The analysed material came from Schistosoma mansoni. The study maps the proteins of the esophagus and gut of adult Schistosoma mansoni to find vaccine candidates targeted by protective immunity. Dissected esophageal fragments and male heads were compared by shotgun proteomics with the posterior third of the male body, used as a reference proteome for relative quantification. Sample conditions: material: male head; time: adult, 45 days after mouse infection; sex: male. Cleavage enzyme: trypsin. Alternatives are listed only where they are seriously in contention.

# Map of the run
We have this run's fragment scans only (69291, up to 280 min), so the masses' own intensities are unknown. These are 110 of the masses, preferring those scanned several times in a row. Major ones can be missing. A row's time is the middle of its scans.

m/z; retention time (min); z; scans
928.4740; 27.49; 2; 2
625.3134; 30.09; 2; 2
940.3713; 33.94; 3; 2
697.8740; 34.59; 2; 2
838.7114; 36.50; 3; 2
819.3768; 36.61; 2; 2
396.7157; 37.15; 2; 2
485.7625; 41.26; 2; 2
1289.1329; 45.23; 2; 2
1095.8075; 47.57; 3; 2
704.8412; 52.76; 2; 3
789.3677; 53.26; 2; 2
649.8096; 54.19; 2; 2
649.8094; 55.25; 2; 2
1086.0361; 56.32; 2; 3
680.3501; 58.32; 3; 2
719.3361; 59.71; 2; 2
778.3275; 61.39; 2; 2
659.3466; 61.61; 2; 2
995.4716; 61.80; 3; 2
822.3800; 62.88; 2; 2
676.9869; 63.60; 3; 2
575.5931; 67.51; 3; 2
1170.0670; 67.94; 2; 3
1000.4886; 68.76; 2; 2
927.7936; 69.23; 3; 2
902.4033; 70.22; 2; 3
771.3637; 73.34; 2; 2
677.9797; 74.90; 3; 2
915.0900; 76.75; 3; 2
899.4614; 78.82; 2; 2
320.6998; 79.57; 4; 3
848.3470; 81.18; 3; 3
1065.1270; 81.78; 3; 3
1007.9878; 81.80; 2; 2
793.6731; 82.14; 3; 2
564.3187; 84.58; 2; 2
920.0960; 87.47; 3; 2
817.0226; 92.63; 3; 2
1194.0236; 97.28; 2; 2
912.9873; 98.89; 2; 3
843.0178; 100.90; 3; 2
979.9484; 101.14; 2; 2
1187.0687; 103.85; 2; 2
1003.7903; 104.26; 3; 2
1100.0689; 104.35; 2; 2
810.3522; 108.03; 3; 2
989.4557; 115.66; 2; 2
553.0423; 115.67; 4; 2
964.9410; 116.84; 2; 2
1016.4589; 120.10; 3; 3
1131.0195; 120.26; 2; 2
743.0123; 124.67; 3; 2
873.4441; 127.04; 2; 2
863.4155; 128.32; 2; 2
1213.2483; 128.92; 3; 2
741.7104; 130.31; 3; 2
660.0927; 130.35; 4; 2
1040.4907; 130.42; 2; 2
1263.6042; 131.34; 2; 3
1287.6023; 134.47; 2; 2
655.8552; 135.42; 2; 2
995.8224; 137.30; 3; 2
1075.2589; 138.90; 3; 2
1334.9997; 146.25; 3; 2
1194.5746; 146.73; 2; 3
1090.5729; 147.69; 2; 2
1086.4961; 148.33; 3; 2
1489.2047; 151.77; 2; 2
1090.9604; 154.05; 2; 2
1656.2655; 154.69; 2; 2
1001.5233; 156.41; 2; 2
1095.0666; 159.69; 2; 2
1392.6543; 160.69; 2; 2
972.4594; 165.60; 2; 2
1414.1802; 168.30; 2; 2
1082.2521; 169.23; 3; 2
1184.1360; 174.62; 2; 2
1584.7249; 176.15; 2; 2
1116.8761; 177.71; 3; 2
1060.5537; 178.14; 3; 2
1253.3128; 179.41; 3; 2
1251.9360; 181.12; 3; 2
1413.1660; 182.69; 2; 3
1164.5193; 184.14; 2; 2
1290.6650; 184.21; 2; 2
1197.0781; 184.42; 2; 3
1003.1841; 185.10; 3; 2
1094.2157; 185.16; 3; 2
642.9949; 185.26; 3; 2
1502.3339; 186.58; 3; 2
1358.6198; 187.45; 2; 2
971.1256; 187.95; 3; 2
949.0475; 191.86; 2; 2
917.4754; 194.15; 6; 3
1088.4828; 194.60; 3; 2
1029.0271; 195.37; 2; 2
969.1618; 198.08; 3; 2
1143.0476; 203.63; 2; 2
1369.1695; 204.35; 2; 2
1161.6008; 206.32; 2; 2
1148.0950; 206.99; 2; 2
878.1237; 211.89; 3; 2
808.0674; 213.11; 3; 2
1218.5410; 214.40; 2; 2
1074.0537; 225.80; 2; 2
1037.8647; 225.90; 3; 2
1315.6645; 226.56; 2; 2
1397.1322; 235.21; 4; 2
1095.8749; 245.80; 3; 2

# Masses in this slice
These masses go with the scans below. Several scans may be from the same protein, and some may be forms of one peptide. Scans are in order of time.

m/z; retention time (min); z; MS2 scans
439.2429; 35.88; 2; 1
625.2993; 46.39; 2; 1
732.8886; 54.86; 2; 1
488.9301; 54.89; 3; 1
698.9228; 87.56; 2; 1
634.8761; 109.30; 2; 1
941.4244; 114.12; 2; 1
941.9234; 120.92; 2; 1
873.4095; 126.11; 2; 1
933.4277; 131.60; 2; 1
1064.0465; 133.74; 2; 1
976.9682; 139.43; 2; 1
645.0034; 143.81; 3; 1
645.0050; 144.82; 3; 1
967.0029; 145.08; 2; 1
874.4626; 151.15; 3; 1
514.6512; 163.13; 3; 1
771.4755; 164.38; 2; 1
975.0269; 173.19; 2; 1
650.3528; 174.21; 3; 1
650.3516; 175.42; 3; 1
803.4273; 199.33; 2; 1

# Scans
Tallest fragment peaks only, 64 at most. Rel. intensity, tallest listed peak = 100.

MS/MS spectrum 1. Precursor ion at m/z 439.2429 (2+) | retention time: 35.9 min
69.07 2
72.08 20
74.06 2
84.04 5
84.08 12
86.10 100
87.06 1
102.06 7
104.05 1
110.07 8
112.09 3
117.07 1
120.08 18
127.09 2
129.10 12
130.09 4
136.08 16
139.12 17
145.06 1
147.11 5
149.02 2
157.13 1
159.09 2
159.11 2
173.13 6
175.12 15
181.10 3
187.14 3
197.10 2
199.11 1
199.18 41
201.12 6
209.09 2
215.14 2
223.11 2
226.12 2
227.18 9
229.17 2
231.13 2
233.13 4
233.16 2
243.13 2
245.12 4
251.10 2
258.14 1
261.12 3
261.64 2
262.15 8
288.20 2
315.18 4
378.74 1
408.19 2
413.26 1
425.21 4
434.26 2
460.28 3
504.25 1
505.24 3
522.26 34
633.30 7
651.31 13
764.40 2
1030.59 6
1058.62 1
Interpretation: LIEPYSR
Confidence: 0.99
Source protein: 26S proteasome subunit S9, putative (A0A3Q0KGQ2)
Marked peaks:
| m/z | ion |
|---|---|
| 175.12 | y1 |
| 262.15 | y2 |
| 425.21 | y3 |
| 522.26 | y4 |
| 261.64 | y4^2+ |
| 651.31 | y5 |
| 764.40 | y6 |
| 227.18 | b2 |
| 245.12 | y2-17 |
| 408.19 | y3-17 |
| 504.25 | y4-18 |
| 505.24 | y4-17 |
| 633.30 | y5-18 |
| 199.18 | a2 |
| 215.14 | internal IE-28 |
| 223.11 | internal YS-28 |
| 233.13 | internal PY-28 |
| 243.13 | internal IE |
| 251.10 | internal YS |
| 261.12 | internal PY |
| 84.04 | immonium E-18 |
| 86.10 | immonium L/I |
| 102.06 | immonium E |
| 112.09 | immonium R-17 |
| 136.08 | immonium Y |

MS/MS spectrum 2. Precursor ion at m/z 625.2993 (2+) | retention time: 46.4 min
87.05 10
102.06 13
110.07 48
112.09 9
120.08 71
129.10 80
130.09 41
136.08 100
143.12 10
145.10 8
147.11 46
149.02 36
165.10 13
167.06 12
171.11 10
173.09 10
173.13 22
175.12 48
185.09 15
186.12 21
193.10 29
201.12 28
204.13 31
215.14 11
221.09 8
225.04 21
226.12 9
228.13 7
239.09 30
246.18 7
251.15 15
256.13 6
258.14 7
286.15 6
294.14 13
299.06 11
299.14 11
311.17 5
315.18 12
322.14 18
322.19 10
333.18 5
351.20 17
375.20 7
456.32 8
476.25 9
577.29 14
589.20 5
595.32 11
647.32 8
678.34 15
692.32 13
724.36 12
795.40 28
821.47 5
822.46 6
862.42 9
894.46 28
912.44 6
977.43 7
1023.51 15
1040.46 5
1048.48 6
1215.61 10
Interpretation: TTANGIYC(+57.02)PPR
Confidence: 0.90
Source protein: 26S proteasome subunit S9, putative (A0A3Q0KGQ2)
Marked peaks:
| m/z | ion |
|---|---|
| 175.12 | y1 |
| 692.32 | y5 |
| 862.42 | y7 |
| 185.09 | b2-18 |
| 256.13 | b3-18 |
| 87.05 | immonium N |
| 112.09 | immonium R-17 |
| 136.08 | immonium Y |

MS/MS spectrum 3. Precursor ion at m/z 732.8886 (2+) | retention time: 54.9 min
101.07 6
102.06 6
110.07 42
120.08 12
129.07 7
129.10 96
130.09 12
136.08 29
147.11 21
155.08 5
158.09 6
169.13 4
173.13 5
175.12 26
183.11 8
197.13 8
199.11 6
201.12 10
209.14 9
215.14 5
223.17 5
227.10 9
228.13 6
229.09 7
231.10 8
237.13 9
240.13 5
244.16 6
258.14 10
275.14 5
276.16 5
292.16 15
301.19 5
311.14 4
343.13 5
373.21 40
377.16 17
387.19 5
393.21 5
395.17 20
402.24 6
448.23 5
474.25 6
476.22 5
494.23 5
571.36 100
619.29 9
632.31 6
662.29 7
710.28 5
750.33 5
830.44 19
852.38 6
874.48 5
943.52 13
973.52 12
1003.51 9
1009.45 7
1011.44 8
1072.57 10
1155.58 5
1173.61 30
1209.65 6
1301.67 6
Interpretation: YKTELSGDPVISR
Confidence: 0.99
Source protein: 26S proteasome subunit S9, putative (A0A3Q0KGQ2)
Marked peaks:
| m/z | ion |
|---|---|
| 175.12 | y1 |
| 571.36 | y5 |
| 830.44 | y8 |
| 943.52 | y9 |
| 1173.61 | y11 |
| 292.16 | b2 |
| 393.21 | b3 |
| 158.09 | y1-17 |
| 275.14 | b2-17 |
| 240.13 | internal LSG-18 |
| 258.14 | internal LSG |
| 387.19 | internal ELSG |
| 102.06 | immonium E |
| 136.08 | immonium Y |
Likely interfering peptide: EQHVADISLTPEK, charge 2, m/z 733.88; its peaks: y1 147.11, y2 276.16, y3 373.21, b3 395.17, y4 474.25, b4 494.23, y9 973.52, y11 1209.65

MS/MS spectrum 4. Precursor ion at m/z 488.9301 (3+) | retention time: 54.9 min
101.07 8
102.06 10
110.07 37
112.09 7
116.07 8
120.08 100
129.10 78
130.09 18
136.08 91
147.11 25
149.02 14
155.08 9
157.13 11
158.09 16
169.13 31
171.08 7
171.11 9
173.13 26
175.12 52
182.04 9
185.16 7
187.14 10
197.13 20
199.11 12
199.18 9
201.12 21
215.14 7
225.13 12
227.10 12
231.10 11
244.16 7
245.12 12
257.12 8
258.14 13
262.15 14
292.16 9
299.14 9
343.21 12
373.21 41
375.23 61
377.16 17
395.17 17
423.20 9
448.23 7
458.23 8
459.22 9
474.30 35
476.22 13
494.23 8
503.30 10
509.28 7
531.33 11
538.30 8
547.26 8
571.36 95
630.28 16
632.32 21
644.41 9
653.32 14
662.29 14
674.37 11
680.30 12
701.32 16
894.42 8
Same neutral mass as scan 3, in a different charge state and at about the same time. Recurring here: scan 3's b2, y1 and y5.
Interpretation: YKTELSGDPVISR
Confidence: 0.98
Source protein: 26S proteasome subunit S9, putative (A0A3Q0KGQ2)
Marked peaks:
| m/z | ion |
|---|---|
| 175.12 | y1 |
| 262.15 | y2 |
| 375.23 | y3 |
| 474.30 | y4 |
| 571.36 | y5 |
| 292.16 | b2 |
| 894.42 | b8 |
| 158.09 | y1-17 |
| 245.12 | y2-17 |
| 258.14 | internal LSG |
| 102.06 | immonium E |
| 112.09 | immonium R-17 |
| 136.08 | immonium Y |

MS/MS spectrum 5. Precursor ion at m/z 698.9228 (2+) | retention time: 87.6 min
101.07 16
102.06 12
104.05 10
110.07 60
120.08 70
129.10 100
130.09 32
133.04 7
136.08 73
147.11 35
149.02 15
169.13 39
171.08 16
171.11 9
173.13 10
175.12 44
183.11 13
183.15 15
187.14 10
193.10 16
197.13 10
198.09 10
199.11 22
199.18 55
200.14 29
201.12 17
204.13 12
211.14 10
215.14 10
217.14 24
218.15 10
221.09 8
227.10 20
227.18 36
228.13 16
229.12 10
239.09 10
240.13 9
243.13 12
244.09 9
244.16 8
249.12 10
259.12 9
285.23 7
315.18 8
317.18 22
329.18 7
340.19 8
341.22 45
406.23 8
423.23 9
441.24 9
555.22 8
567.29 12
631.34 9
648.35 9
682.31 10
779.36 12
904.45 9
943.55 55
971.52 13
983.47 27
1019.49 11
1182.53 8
Interpretation: LINIPLETVEKK
Confidence: 0.90
Source protein: 26S proteasome subunit S9, putative (A0A3Q0KGQ2)
Marked peaks:
| m/z | ion |
|---|---|
| 147.11 | y1 |
| 943.55 | y8 |
| 227.18 | b2 |
| 341.22 | b3 |
| 129.10 | y1-18 |
| 130.09 | y1-17 |
| 199.18 | a2 |
| 340.19 | internal PLE |
| 441.24 | internal PLET |
| 102.06 | immonium E |

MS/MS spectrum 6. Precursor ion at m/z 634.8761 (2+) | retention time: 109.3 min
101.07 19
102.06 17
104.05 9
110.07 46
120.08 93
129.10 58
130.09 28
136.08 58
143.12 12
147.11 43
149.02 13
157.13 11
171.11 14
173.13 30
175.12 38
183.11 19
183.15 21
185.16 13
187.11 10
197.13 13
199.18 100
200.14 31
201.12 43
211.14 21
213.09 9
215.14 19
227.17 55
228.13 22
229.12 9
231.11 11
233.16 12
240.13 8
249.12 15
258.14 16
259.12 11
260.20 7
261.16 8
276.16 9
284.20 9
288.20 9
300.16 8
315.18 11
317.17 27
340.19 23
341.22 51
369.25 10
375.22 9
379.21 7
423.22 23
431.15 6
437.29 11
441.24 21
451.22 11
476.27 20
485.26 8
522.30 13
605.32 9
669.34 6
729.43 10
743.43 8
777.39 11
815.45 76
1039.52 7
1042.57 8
Relative to scan 5, this peptide measures about 128.09 Da lighter. The peaks in common include that scan's b2, b3 and y1. Moved by the same mass: that scan's y8 to 815.45 (y7 here).
Interpretation: LINIPLETVEK
Confidence: 0.99
Source protein: 26S proteasome subunit S9, putative (A0A3Q0KGQ2)
Marked peaks:
| m/z | ion |
|---|---|
| 147.11 | y1 |
| 276.16 | y2 |
| 375.22 | y3 |
| 476.27 | y4 |
| 605.32 | y5 |
| 815.45 | y7 |
| 1042.57 | y9 |
| 227.17 | b2 |
| 341.22 | b3 |
| 129.10 | y1-18 |
| 130.09 | y1-17 |
| 258.14 | y2-18 |
| 199.18 | a2 |
| 340.19 | internal PLE |
| 441.24 | internal PLET |
| 669.34 | internal PLETVE |
| 102.06 | immonium E |

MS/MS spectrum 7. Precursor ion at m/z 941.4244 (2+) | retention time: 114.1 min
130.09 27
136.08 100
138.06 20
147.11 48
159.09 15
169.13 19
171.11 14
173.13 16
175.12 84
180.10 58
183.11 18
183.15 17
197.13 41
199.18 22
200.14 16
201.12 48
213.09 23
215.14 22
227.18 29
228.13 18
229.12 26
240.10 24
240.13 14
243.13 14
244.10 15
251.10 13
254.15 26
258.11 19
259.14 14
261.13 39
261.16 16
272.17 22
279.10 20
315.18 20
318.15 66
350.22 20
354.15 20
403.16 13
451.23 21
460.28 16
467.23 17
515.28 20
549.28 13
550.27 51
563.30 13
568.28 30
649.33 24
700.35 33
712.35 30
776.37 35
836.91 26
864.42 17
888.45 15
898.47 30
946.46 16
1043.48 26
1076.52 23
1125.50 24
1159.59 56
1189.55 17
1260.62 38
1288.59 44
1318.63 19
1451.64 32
Interpretation: LM(+15.99)GLYYDNGSYEEALK
Confidence: 0.90
Source protein: 26S proteasome subunit S9, putative (A0A3Q0KGQ2)
Marked peaks:
| m/z | ion |
|---|---|
| 147.11 | y1 |
| 460.28 | y4 |
| 1125.50 | y10 |
| 1288.59 | y11 |
| 1451.64 | y12 |
| 261.13 | b2 |
| 318.15 | b3 |
| 130.09 | y1-17 |
| 197.13 | b2-64 |
| 254.15 | b3-64 |
| 136.08 | immonium Y |

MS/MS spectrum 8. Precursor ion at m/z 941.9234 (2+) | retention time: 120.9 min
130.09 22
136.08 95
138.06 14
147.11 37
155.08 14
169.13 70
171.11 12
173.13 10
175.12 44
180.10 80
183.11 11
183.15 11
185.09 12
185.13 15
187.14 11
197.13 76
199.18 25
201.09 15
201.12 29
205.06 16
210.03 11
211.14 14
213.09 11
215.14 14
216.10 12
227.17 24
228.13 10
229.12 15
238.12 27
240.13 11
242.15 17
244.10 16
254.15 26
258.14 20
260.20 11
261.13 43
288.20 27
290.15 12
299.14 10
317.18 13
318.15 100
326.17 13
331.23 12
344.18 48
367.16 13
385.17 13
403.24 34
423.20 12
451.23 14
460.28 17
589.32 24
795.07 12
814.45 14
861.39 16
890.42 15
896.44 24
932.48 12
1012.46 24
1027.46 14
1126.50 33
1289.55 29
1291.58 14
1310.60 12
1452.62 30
Against scan 7, the neutral mass is about 1.00 Da heavier. Recurring here: scan 7's b2, b3, y1 and y4. Shifted by that mass: scan 7's y10 to 1126.50, y12 to 1452.62.
Interpretation: LM(+15.99)GLYYDN(+0.98)GSYEEALK
Confidence: 0.98
Source protein: 26S proteasome subunit S9, putative (A0A3Q0KGQ2)
Marked peaks:
| m/z | ion |
|---|---|
| 147.11 | y1 |
| 260.20 | y2 |
| 331.23 | y3 |
| 460.28 | y4 |
| 589.32 | y5 |
| 896.44 | y8 |
| 1126.50 | y10 |
| 1289.55 | y11 |
| 1452.62 | y12 |
| 261.13 | b2 |
| 318.15 | b3 |
| 130.09 | y1-17 |
| 197.13 | b2-64 |
| 254.15 | b3-64 |
| 290.15 | a3 |
| 136.08 | immonium Y |

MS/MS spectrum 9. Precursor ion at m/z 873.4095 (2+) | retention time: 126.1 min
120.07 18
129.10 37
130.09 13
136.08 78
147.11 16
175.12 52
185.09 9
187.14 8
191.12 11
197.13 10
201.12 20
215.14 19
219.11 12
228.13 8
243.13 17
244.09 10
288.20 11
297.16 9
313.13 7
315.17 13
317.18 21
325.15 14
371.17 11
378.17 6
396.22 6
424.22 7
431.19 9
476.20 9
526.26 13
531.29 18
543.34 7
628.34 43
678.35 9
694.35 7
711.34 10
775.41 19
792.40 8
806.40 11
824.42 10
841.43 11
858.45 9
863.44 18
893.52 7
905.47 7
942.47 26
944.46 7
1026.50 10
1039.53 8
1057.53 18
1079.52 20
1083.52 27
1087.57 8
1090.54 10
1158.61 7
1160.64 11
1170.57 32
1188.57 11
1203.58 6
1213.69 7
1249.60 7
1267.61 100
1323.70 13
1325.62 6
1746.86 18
Interpretation: VDYTPSGYANFLQDR
Confidence: 0.99
Source protein: Large ribosomal subunit protein uL11m (A0A5K4FB69)
Marked peaks:
| m/z | ion |
|---|---|
| 175.12 | y1 |
| 531.29 | y4 |
| 792.40 | y6 |
| 863.44 | y7 |
| 1026.50 | y8 |
| 1083.52 | y9 |
| 1267.61 | y11 |
| 378.17 | b3 |
| 1249.60 | y11-18 |
| 136.08 | immonium Y |

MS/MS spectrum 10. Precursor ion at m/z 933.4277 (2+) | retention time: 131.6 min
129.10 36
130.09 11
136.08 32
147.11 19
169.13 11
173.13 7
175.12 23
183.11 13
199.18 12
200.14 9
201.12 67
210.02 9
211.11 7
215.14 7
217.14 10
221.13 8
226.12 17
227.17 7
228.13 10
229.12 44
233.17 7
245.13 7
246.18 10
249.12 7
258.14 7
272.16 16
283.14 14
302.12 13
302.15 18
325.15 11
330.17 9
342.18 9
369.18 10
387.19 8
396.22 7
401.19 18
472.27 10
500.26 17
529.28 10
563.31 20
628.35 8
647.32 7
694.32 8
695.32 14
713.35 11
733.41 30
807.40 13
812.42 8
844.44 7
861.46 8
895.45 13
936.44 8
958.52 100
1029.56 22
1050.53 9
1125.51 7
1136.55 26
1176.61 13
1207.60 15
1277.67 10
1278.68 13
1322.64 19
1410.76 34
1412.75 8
Relative to scan 7, the neutral mass is about 15.99 Da lighter. Recurring here: scan 7's y1 and y10. Shifted by that mass: scan 7's b2 to 245.13, b3 to 302.15.
Interpretation: LMGLYYDNGSYEEALK
Confidence: 0.90
Source protein: 26S proteasome subunit S9, putative (A0A3Q0KGQ2)
Marked peaks:
| m/z | ion |
|---|---|
| 147.11 | y1 |
| 1125.51 | y10 |
| 245.13 | b2 |
| 302.15 | b3 |
| 129.10 | y1-18 |
| 130.09 | y1-17 |
| 217.14 | a2 |
| 136.08 | immonium Y |
Likely interfering peptide: DLENANASLELAETSMR, charge 2, m/z 932.44; its peaks: y1 175.12, b2 229.12, y6 694.32, y7 807.40, y10 1136.55, y11 1207.60

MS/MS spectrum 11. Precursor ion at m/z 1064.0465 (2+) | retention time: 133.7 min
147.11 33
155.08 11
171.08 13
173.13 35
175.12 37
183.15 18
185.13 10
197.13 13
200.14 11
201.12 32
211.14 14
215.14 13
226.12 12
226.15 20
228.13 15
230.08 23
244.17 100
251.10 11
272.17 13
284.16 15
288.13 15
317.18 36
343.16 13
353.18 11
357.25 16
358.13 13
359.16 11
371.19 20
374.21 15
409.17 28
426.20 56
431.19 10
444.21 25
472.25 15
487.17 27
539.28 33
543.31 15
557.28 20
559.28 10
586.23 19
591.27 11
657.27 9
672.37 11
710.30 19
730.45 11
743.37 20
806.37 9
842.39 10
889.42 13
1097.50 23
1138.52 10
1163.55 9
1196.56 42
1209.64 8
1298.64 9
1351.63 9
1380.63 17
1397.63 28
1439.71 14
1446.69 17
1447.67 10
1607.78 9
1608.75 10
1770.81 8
Interpretation: SLTSWINQDHTNPIYLPK
Confidence: 0.90
Source protein: Glycerol-3-phosphate dehydrogenase [NAD(+)] (A0A5K4EZX0)
Marked peaks:
| m/z | ion |
|---|---|
| 147.11 | y1 |
| 244.17 | y2 |
| 357.25 | y3 |
| 730.45 | y6 |
| 1439.71 | y12 |
| 201.12 | b2 |
| 1397.63 | b12 |
| 1607.78 | b14 |
| 1770.81 | b15 |
| 226.15 | y2-18 |
| 284.16 | b3-18 |
| 371.19 | b4-18 |
| 557.28 | b5-18 |
| 1380.63 | b12-17 |
| 173.13 | a2 |
| 374.21 | internal PIY |

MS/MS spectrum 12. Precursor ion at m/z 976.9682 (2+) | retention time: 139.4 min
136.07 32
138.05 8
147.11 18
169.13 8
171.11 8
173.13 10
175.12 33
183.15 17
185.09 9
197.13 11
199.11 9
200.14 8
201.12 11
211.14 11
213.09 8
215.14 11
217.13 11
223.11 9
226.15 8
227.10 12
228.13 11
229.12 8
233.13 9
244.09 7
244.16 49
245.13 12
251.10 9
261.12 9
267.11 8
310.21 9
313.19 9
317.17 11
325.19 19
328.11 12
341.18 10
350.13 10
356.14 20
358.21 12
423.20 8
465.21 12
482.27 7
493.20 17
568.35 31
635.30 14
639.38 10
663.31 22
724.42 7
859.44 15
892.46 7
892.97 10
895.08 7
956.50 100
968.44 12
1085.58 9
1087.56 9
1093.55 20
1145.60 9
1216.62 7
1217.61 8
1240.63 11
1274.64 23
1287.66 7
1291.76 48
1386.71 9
Interpretation: SYSFDLFHPSLC(+57.02)PVQR
Confidence: 0.90
Source protein: Autophagy-related protein 27 (A0A3Q0KUJ9)
Marked peaks:
| m/z | ion |
|---|---|
| 175.12 | y1 |
| 859.44 | y7 |
| 956.50 | y8 |
| 1093.55 | y9 |
| 1240.63 | y10 |
| 251.10 | b2 |
| 482.27 | y4-17 |
| 223.11 | a2 |
| 325.19 | internal PVQ |
| 350.13 | internal SFD |
| 136.07 | immonium Y |
Likely interfering peptide: VAPEEHPVLLTEAPLNPK, charge 2, m/z 977.53; its peaks: y1 147.11, b2 171.11, y2 244.16, y3 358.21, y5 568.35, y6 639.38, b6 663.31, y12 1291.76

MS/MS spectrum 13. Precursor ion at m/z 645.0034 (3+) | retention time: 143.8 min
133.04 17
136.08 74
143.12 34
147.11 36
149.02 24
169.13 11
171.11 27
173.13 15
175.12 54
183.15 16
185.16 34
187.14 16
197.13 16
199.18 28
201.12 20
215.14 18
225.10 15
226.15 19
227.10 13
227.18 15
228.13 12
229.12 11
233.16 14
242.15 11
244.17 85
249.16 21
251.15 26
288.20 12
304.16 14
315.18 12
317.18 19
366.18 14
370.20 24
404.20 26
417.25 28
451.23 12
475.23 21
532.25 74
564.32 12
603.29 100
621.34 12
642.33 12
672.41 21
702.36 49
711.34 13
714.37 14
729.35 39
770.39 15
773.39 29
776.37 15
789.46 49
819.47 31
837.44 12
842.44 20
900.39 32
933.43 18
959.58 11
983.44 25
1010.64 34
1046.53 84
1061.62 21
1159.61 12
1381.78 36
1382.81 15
Interpretation: HLHSFYDTLFGQNLLK
Confidence: 0.95
Source protein: 26S proteasome subunit S9, putative (A0A3Q0KGQ2)
Marked peaks:
| m/z | ion |
|---|---|
| 147.11 | y1 |
| 187.14 | y3^2+ |
| 244.17 | y4^2+ |
| 672.41 | y6 |
| 819.47 | y7 |
| 773.39 | y13^2+ |
| 251.15 | b2 |
| 475.23 | b4 |
| 900.39 | b7 |
| 370.20 | b3-18 |
| 229.12 | b4-18^2+ |
| 983.44 | b8-18 |
| 136.08 | immonium Y |
Likely interfering peptide: LYIDHSLFGIAVAGAC(+57.02)PK, charge 3, m/z 644.67; its peaks: y3 404.20, y5 532.25, y6 603.29, y7 702.36, b6 729.35, b7 842.44, b9 1046.53, b10 1159.61

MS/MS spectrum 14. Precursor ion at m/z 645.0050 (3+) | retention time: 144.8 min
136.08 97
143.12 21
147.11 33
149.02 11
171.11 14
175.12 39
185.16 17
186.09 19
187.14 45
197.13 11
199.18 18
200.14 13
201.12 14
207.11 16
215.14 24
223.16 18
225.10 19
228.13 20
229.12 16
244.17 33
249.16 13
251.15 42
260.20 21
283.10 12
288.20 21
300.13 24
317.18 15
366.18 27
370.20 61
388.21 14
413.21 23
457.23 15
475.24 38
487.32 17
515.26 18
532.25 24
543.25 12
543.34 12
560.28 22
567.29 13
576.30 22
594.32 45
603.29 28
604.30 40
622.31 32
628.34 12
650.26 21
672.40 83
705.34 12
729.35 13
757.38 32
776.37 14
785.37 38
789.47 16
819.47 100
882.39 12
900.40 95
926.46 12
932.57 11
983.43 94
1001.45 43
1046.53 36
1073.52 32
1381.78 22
Same precursor as scan 13. Recurring here: that scan's b2, b4, b7, y1, y3^2+, y4^2+, y6 and y7.
Interpretation: HLHSFYDTLFGQNLLK
Confidence: 0.99
Source protein: 26S proteasome subunit S9, putative (A0A3Q0KGQ2)
Marked peaks:
| m/z | ion |
|---|---|
| 147.11 | y1 |
| 260.20 | y2 |
| 187.14 | y3^2+ |
| 487.32 | y4 |
| 244.17 | y4^2+ |
| 672.40 | y6 |
| 819.47 | y7 |
| 251.15 | b2 |
| 388.21 | b3 |
| 475.24 | b4 |
| 622.31 | b5 |
| 785.37 | b6 |
| 900.40 | b7 |
| 1001.45 | b8 |
| 370.20 | b3-18 |
| 457.23 | b4-18 |
| 229.12 | b4-18^2+ |
| 604.30 | b5-18 |
| 882.39 | b7-18 |
| 983.43 | b8-18 |
| 223.16 | a2 |
| 594.32 | a5 |
| 757.38 | a6 |
| 186.09 | internal GQ |
| 197.13 | internal TL-18 |
| 200.14 | internal NL-28 |
| 215.14 | internal TL |
| 225.10 | internal HS |
| 228.13 | internal NL |
| 300.13 | internal GQN |
| 413.21 | internal GQNL |
| 136.08 | immonium Y |

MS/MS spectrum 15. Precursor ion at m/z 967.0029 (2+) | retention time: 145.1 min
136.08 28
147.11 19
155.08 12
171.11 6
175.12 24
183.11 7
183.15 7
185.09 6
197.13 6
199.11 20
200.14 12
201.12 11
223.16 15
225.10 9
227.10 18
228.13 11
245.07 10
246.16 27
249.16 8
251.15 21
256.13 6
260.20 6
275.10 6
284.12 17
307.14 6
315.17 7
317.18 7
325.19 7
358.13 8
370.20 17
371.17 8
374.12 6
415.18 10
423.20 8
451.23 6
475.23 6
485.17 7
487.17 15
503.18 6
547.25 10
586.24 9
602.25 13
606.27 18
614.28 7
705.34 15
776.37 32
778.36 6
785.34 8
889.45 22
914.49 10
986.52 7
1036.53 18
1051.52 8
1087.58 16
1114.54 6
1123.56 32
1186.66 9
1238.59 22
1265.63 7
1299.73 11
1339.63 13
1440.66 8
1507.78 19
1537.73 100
Same neutral mass as scan 14, in a different charge state and at about the same time. Shared peaks include scan 14's b2, y1 and y2.
Interpretation: HLHSFYDTLFGQNLLK
Confidence: 0.90
Source protein: 26S proteasome subunit S9, putative (A0A3Q0KGQ2)
Marked peaks:
| m/z | ion |
|---|---|
| 147.11 | y1 |
| 260.20 | y2 |
| 251.15 | b2 |
| 1114.54 | b9 |
| 889.45 | y15-18^2+ |
| 370.20 | b3-18 |
| 223.16 | a2 |
| 136.08 | immonium Y |

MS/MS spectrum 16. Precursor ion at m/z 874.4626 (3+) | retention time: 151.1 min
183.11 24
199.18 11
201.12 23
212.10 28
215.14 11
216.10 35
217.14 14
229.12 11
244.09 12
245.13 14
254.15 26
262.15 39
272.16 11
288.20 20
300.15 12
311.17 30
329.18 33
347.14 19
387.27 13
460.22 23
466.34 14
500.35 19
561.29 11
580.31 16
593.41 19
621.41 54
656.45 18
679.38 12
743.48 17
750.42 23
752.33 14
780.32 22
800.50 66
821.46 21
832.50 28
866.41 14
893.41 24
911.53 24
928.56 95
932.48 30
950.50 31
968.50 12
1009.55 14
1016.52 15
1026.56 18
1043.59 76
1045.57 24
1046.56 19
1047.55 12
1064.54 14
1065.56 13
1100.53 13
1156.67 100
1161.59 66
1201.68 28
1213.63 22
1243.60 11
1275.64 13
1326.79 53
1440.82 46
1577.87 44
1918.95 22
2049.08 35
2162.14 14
Interpretation: LSQMILDNEHNGILDQGSGVLVLR
Confidence: 0.99
Source protein: 26S proteasome subunit S9, putative (A0A3Q0KGQ2)
Marked peaks:
| m/z | ion |
|---|---|
| 288.20 | y2 |
| 387.27 | y3 |
| 500.35 | y4 |
| 656.45 | y6 |
| 743.48 | y7 |
| 800.50 | y8 |
| 928.56 | y9 |
| 1043.59 | y10 |
| 1156.67 | y11 |
| 1326.79 | y13 |
| 1440.82 | y14 |
| 1577.87 | y15 |
| 968.50 | y18^2+ |
| 2049.08 | y19 |
| 2162.14 | y20 |
| 201.12 | b2 |
| 329.18 | b3 |
| 460.22 | b4 |
| 911.53 | y9-17 |
| 1026.56 | y10-17 |
| 1918.95 | y18-17 |
| 1016.52 | y19-17^2+ |
| 183.11 | b2-18 |
| 311.17 | b3-18 |
| 216.10 | internal SQ |
| 217.14 | internal MI-28 |
| 229.12 | internal LD |
| 244.09 | internal NE |
| 245.13 | internal MI |
| 347.14 | internal SQM |

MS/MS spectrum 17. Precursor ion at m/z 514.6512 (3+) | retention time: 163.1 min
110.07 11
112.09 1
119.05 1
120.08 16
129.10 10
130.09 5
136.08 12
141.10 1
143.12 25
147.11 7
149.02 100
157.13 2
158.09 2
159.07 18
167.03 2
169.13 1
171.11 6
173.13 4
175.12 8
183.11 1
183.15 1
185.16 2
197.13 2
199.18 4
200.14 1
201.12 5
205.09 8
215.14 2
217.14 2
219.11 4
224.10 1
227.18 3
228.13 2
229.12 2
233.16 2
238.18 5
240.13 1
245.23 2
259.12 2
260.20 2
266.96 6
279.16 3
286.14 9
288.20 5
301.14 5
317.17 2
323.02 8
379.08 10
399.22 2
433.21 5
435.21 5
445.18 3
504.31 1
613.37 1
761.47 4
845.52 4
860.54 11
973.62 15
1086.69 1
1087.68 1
Interpretation: GLGDLILVTRPFLK
Confidence: 0.99
Source protein: 26S proteasome subunit S9, putative (A0A3Q0KGQ2)
Marked peaks:
| m/z | ion |
|---|---|
| 147.11 | y1 |
| 260.20 | y2 |
| 504.31 | y4 |
| 761.47 | y6 |
| 860.54 | y7 |
| 973.62 | y8 |
| 1086.69 | y9 |
| 171.11 | b2 |
| 228.13 | b3 |
| 129.10 | y1-18 |
| 130.09 | y1-17 |
| 143.12 | a2 |
| 200.14 | a3 |
| 286.14 | internal LGD |
| 399.22 | internal LGDL |
| 112.09 | immonium R-17 |
| 120.08 | immonium F |

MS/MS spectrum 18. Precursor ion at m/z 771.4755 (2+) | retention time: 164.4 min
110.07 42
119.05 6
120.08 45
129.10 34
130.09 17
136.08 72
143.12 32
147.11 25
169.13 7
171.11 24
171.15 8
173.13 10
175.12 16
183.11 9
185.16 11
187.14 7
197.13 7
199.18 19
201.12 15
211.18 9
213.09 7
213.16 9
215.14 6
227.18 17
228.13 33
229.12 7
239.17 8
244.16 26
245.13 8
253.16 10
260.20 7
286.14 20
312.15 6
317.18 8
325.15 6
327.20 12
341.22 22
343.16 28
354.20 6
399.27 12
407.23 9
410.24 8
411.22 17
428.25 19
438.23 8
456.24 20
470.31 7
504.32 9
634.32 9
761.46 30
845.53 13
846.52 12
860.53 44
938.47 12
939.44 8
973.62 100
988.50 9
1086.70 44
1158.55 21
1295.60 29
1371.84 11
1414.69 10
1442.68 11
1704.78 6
Same neutral mass as scan 17, at another charge. Recurring here: scan 17's b3, y1, y2, y4, y6, y7, y8 and y9.
Interpretation: GLGDLILVTRPFLK
Confidence: 0.99
Source protein: 26S proteasome subunit S9, putative (A0A3Q0KGQ2)
Marked peaks:
| m/z | ion |
|---|---|
| 147.11 | y1 |
| 260.20 | y2 |
| 504.32 | y4 |
| 761.46 | y6 |
| 860.53 | y7 |
| 973.62 | y8 |
| 1086.70 | y9 |
| 1371.84 | y12 |
| 171.11 | b2 |
| 228.13 | b3 |
| 343.16 | b4 |
| 456.24 | b5 |
| 129.10 | y1-18 |
| 130.09 | y1-17 |
| 325.15 | b4-18 |
| 438.23 | b5-18 |
| 143.12 | a2 |
| 428.25 | a5 |
| 173.13 | internal VT-28 |
| 183.11 | internal VT-18 |
| 185.16 | internal LV-28 |
| 199.18 | internal LI-28 |
| 201.12 | internal VT |
| 213.16 | internal LV |
| 227.18 | internal LI |
| 229.12 | internal DL |
| 245.13 | internal PF |
| 286.14 | internal LGD |
| 470.31 | internal LVTR |
| 120.08 | immonium F |

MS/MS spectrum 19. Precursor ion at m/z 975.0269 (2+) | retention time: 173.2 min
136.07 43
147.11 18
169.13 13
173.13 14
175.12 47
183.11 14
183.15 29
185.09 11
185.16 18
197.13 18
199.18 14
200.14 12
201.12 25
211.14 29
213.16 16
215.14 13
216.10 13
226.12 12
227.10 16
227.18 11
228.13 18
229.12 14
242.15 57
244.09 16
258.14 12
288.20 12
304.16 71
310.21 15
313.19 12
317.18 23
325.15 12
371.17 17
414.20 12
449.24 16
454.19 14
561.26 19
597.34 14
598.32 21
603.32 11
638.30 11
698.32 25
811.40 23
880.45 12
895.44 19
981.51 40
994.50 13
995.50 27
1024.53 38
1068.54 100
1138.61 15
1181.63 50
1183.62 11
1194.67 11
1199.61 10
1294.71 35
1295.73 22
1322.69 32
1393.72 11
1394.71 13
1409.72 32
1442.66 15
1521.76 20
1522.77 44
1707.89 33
Interpretation: LQANLDLLSGILHAADER
Confidence: 0.99
Source protein: 26S proteasome subunit S9, putative (A0A3Q0KGQ2)
Marked peaks:
| m/z | ion |
|---|---|
| 175.12 | y1 |
| 304.16 | y2 |
| 561.26 | y5 |
| 698.32 | y6 |
| 811.40 | y7 |
| 981.51 | y9 |
| 1068.54 | y10 |
| 1181.63 | y11 |
| 1294.71 | y12 |
| 1409.72 | y13 |
| 1707.89 | y16 |
| 242.15 | b2 |
| 313.19 | b3 |
| 638.30 | b6-17 |
| 258.14 | internal LSG |
| 414.20 | internal ANLD |

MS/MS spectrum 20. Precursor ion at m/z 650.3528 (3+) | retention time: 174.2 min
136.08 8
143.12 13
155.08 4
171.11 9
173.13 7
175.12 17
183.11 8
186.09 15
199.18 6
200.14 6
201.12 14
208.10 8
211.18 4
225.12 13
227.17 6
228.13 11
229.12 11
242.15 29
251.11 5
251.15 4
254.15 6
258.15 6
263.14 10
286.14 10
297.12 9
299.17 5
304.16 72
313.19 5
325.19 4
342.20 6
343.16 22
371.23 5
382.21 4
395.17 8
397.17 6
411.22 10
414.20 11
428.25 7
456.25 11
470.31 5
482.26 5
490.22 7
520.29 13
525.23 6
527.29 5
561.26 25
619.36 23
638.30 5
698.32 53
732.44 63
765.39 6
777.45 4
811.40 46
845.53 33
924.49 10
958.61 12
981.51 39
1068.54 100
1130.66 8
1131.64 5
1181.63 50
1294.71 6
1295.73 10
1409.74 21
The same neutral mass as scan 19, in a different charge state. Recurring here: that scan's y5, y6, y7, y9, y10, y11, y12 and y13.
Interpretation: LQANLDLLSGILHAADER
Confidence: 0.99
Source protein: 26S proteasome subunit S9, putative (A0A3Q0KGQ2)
Marked peaks:
| m/z | ion |
|---|---|
| 175.12 | y1 |
| 304.16 | y2 |
| 490.22 | y4 |
| 561.26 | y5 |
| 698.32 | y6 |
| 811.40 | y7 |
| 924.49 | y8 |
| 981.51 | y9 |
| 1068.54 | y10 |
| 1181.63 | y11 |
| 1294.71 | y12 |
| 1409.74 | y13 |
| 242.15 | b2 |
| 313.19 | b3 |
| 482.26 | y9-18^2+ |
| 225.12 | b2-17 |
| 143.12 | internal GI-28 |
| 171.11 | internal GI |
| 173.13 | internal LS-28 |
| 183.11 | internal LS-18 |
| 186.09 | internal AN |
| 199.18 | internal LL-28 |
| 200.14 | internal NL-28 |
| 201.12 | internal LS |
| 227.17 | internal LL |
| 228.13 | internal NL |
| 229.12 | internal LD |
| 251.15 | internal LH |
| 299.17 | internal ANL |
| 342.20 | internal LDL |
| 343.16 | internal NLD |
| 371.23 | internal LLSG |
| 395.17 | internal HAAD |
| 414.20 | internal ANLD |
| 456.25 | internal NLDL |

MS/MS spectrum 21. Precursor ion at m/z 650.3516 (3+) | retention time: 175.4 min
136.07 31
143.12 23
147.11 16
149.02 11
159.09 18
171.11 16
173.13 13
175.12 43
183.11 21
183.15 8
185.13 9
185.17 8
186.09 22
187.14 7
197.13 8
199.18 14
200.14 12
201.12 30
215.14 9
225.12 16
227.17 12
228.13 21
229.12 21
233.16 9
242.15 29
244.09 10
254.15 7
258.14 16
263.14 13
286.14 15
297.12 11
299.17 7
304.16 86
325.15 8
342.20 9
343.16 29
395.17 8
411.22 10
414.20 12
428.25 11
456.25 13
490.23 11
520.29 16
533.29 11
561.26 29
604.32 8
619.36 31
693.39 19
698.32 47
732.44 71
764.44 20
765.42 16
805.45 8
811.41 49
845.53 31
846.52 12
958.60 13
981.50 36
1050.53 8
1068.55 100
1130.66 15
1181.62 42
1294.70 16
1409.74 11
Same precursor as scan 20. Recurring here: scan 20's y5, y6, y7, y9, y10, y11, y12 and y13.
Interpretation: LQANLDLLSGILHAADER
Confidence: 0.99
Source protein: 26S proteasome subunit S9, putative (A0A3Q0KGQ2)
Marked peaks:
| m/z | ion |
|---|---|
| 175.12 | y1 |
| 304.16 | y2 |
| 490.23 | y4 |
| 561.26 | y5 |
| 698.32 | y6 |
| 811.41 | y7 |
| 981.50 | y9 |
| 1068.55 | y10 |
| 1181.62 | y11 |
| 1294.70 | y12 |
| 1409.74 | y13 |
| 242.15 | b2 |
| 1050.53 | y10-18 |
| 225.12 | b2-17 |
| 258.14 | internal LSG |
| 299.17 | internal ANL |
| 342.20 | internal LDL |
| 343.16 | internal NLD |
| 395.17 | internal HAAD |
| 414.20 | internal ANLD |
| 456.25 | internal NLDL |

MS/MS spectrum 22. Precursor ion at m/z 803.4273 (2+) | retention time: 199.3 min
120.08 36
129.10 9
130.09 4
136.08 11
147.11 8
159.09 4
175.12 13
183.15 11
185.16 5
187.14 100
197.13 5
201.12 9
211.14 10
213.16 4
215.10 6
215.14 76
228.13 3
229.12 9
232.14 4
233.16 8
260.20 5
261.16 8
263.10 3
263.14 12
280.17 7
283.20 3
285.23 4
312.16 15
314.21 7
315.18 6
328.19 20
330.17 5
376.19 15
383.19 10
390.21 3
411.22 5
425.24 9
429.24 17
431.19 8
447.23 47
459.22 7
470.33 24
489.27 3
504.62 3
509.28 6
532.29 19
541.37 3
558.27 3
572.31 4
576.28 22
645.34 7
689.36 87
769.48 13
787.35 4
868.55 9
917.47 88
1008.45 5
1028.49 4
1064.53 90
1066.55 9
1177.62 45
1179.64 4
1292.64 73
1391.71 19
Interpretation: TLVDLFLDLEGGTGR
Confidence: 0.99
Source protein: 26S proteasome subunit S9, putative (A0A3Q0KGQ2)
Marked peaks:
| m/z | ion |
|---|---|
| 175.12 | y1 |
| 232.14 | y2 |
| 390.21 | y4 |
| 447.23 | y5 |
| 576.28 | y6 |
| 689.36 | y7 |
| 917.47 | y9 |
| 1064.53 | y10 |
| 1177.62 | y11 |
| 1292.64 | y12 |
| 1391.71 | y13 |
| 215.14 | b2 |
| 314.21 | b3 |
| 429.24 | b4 |
| 315.18 | y3-18 |
| 787.35 | y8-17 |
| 197.13 | b2-18 |
| 411.22 | b4-18 |
| 187.14 | a2 |
| 185.16 | internal LV-28 |
| 201.12 | internal DL-28 |
| 213.16 | internal LV |
| 215.10 | internal VD |
| 229.12 | internal DL |
| 233.16 | internal LF-28 |
| 261.16 | internal LF |
| 328.19 | internal LVD |
| 376.19 | internal DLF |
| 489.27 | internal DLFL |
| 120.08 | immonium F |

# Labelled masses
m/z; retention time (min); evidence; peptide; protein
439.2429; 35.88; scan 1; LIEPYSR; 26S proteasome subunit S9, putative (A0A3Q0KGQ2)
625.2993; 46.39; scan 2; TTANGIYC(+57.02)PPR; 26S proteasome subunit S9, putative (A0A3Q0KGQ2)
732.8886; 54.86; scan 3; YKTELSGDPVISR; 26S proteasome subunit S9, putative (A0A3Q0KGQ2)
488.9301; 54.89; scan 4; YKTELSGDPVISR; 26S proteasome subunit S9, putative (A0A3Q0KGQ2)
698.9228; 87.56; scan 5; LINIPLETVEKK; 26S proteasome subunit S9, putative (A0A3Q0KGQ2)
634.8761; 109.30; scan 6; LINIPLETVEK; 26S proteasome subunit S9, putative (A0A3Q0KGQ2)
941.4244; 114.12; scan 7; LM(+15.99)GLYYDNGSYEEALK; 26S proteasome subunit S9, putative (A0A3Q0KGQ2)
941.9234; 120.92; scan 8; LM(+15.99)GLYYDN(+0.98)GSYEEALK; 26S proteasome subunit S9, putative (A0A3Q0KGQ2)
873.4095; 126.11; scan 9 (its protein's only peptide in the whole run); VDYTPSGYANFLQDR; Large ribosomal subunit protein uL11m (A0A5K4FB69) (rests on one peptide)
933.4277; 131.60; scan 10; LMGLYYDNGSYEEALK; 26S proteasome subunit S9, putative (A0A3Q0KGQ2)
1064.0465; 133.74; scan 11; SLTSWINQDHTNPIYLPK; Glycerol-3-phosphate dehydrogenase [NAD(+)] (A0A5K4EZX0)
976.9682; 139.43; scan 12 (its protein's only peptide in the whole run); SYSFDLFHPSLC(+57.02)PVQR; Autophagy-related protein 27 (A0A3Q0KUJ9) (rests on one peptide)
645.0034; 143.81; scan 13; HLHSFYDTLFGQNLLK; 26S proteasome subunit S9, putative (A0A3Q0KGQ2)
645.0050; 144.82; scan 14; HLHSFYDTLFGQNLLK; 26S proteasome subunit S9, putative (A0A3Q0KGQ2)
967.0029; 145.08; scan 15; HLHSFYDTLFGQNLLK; 26S proteasome subunit S9, putative (A0A3Q0KGQ2)
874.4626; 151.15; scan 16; LSQMILDNEHNGILDQGSGVLVLR; 26S proteasome subunit S9, putative (A0A3Q0KGQ2)
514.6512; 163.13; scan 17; GLGDLILVTRPFLK; 26S proteasome subunit S9, putative (A0A3Q0KGQ2)
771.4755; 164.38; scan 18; GLGDLILVTRPFLK; 26S proteasome subunit S9, putative (A0A3Q0KGQ2)
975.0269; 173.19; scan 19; LQANLDLLSGILHAADER; 26S proteasome subunit S9, putative (A0A3Q0KGQ2)
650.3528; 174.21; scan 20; LQANLDLLSGILHAADER; 26S proteasome subunit S9, putative (A0A3Q0KGQ2)
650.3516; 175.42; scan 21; LQANLDLLSGILHAADER; 26S proteasome subunit S9, putative (A0A3Q0KGQ2)
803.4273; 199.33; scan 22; TLVDLFLDLEGGTGR; 26S proteasome subunit S9, putative (A0A3Q0KGQ2)

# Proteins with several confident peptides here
- Scans 1, 2, 3, 4, 5, 6, 7, 8, 10, 13, 14, 15, 16, 17, 18, 19, 20, 21 and 22: 11 peptides of 26S proteasome subunit S9, putative (A0A3Q0KGQ2). These scans cover residues 58-71, 84-98, 126-141, 188-216, 302-337 and 346-381 of its 415 residues.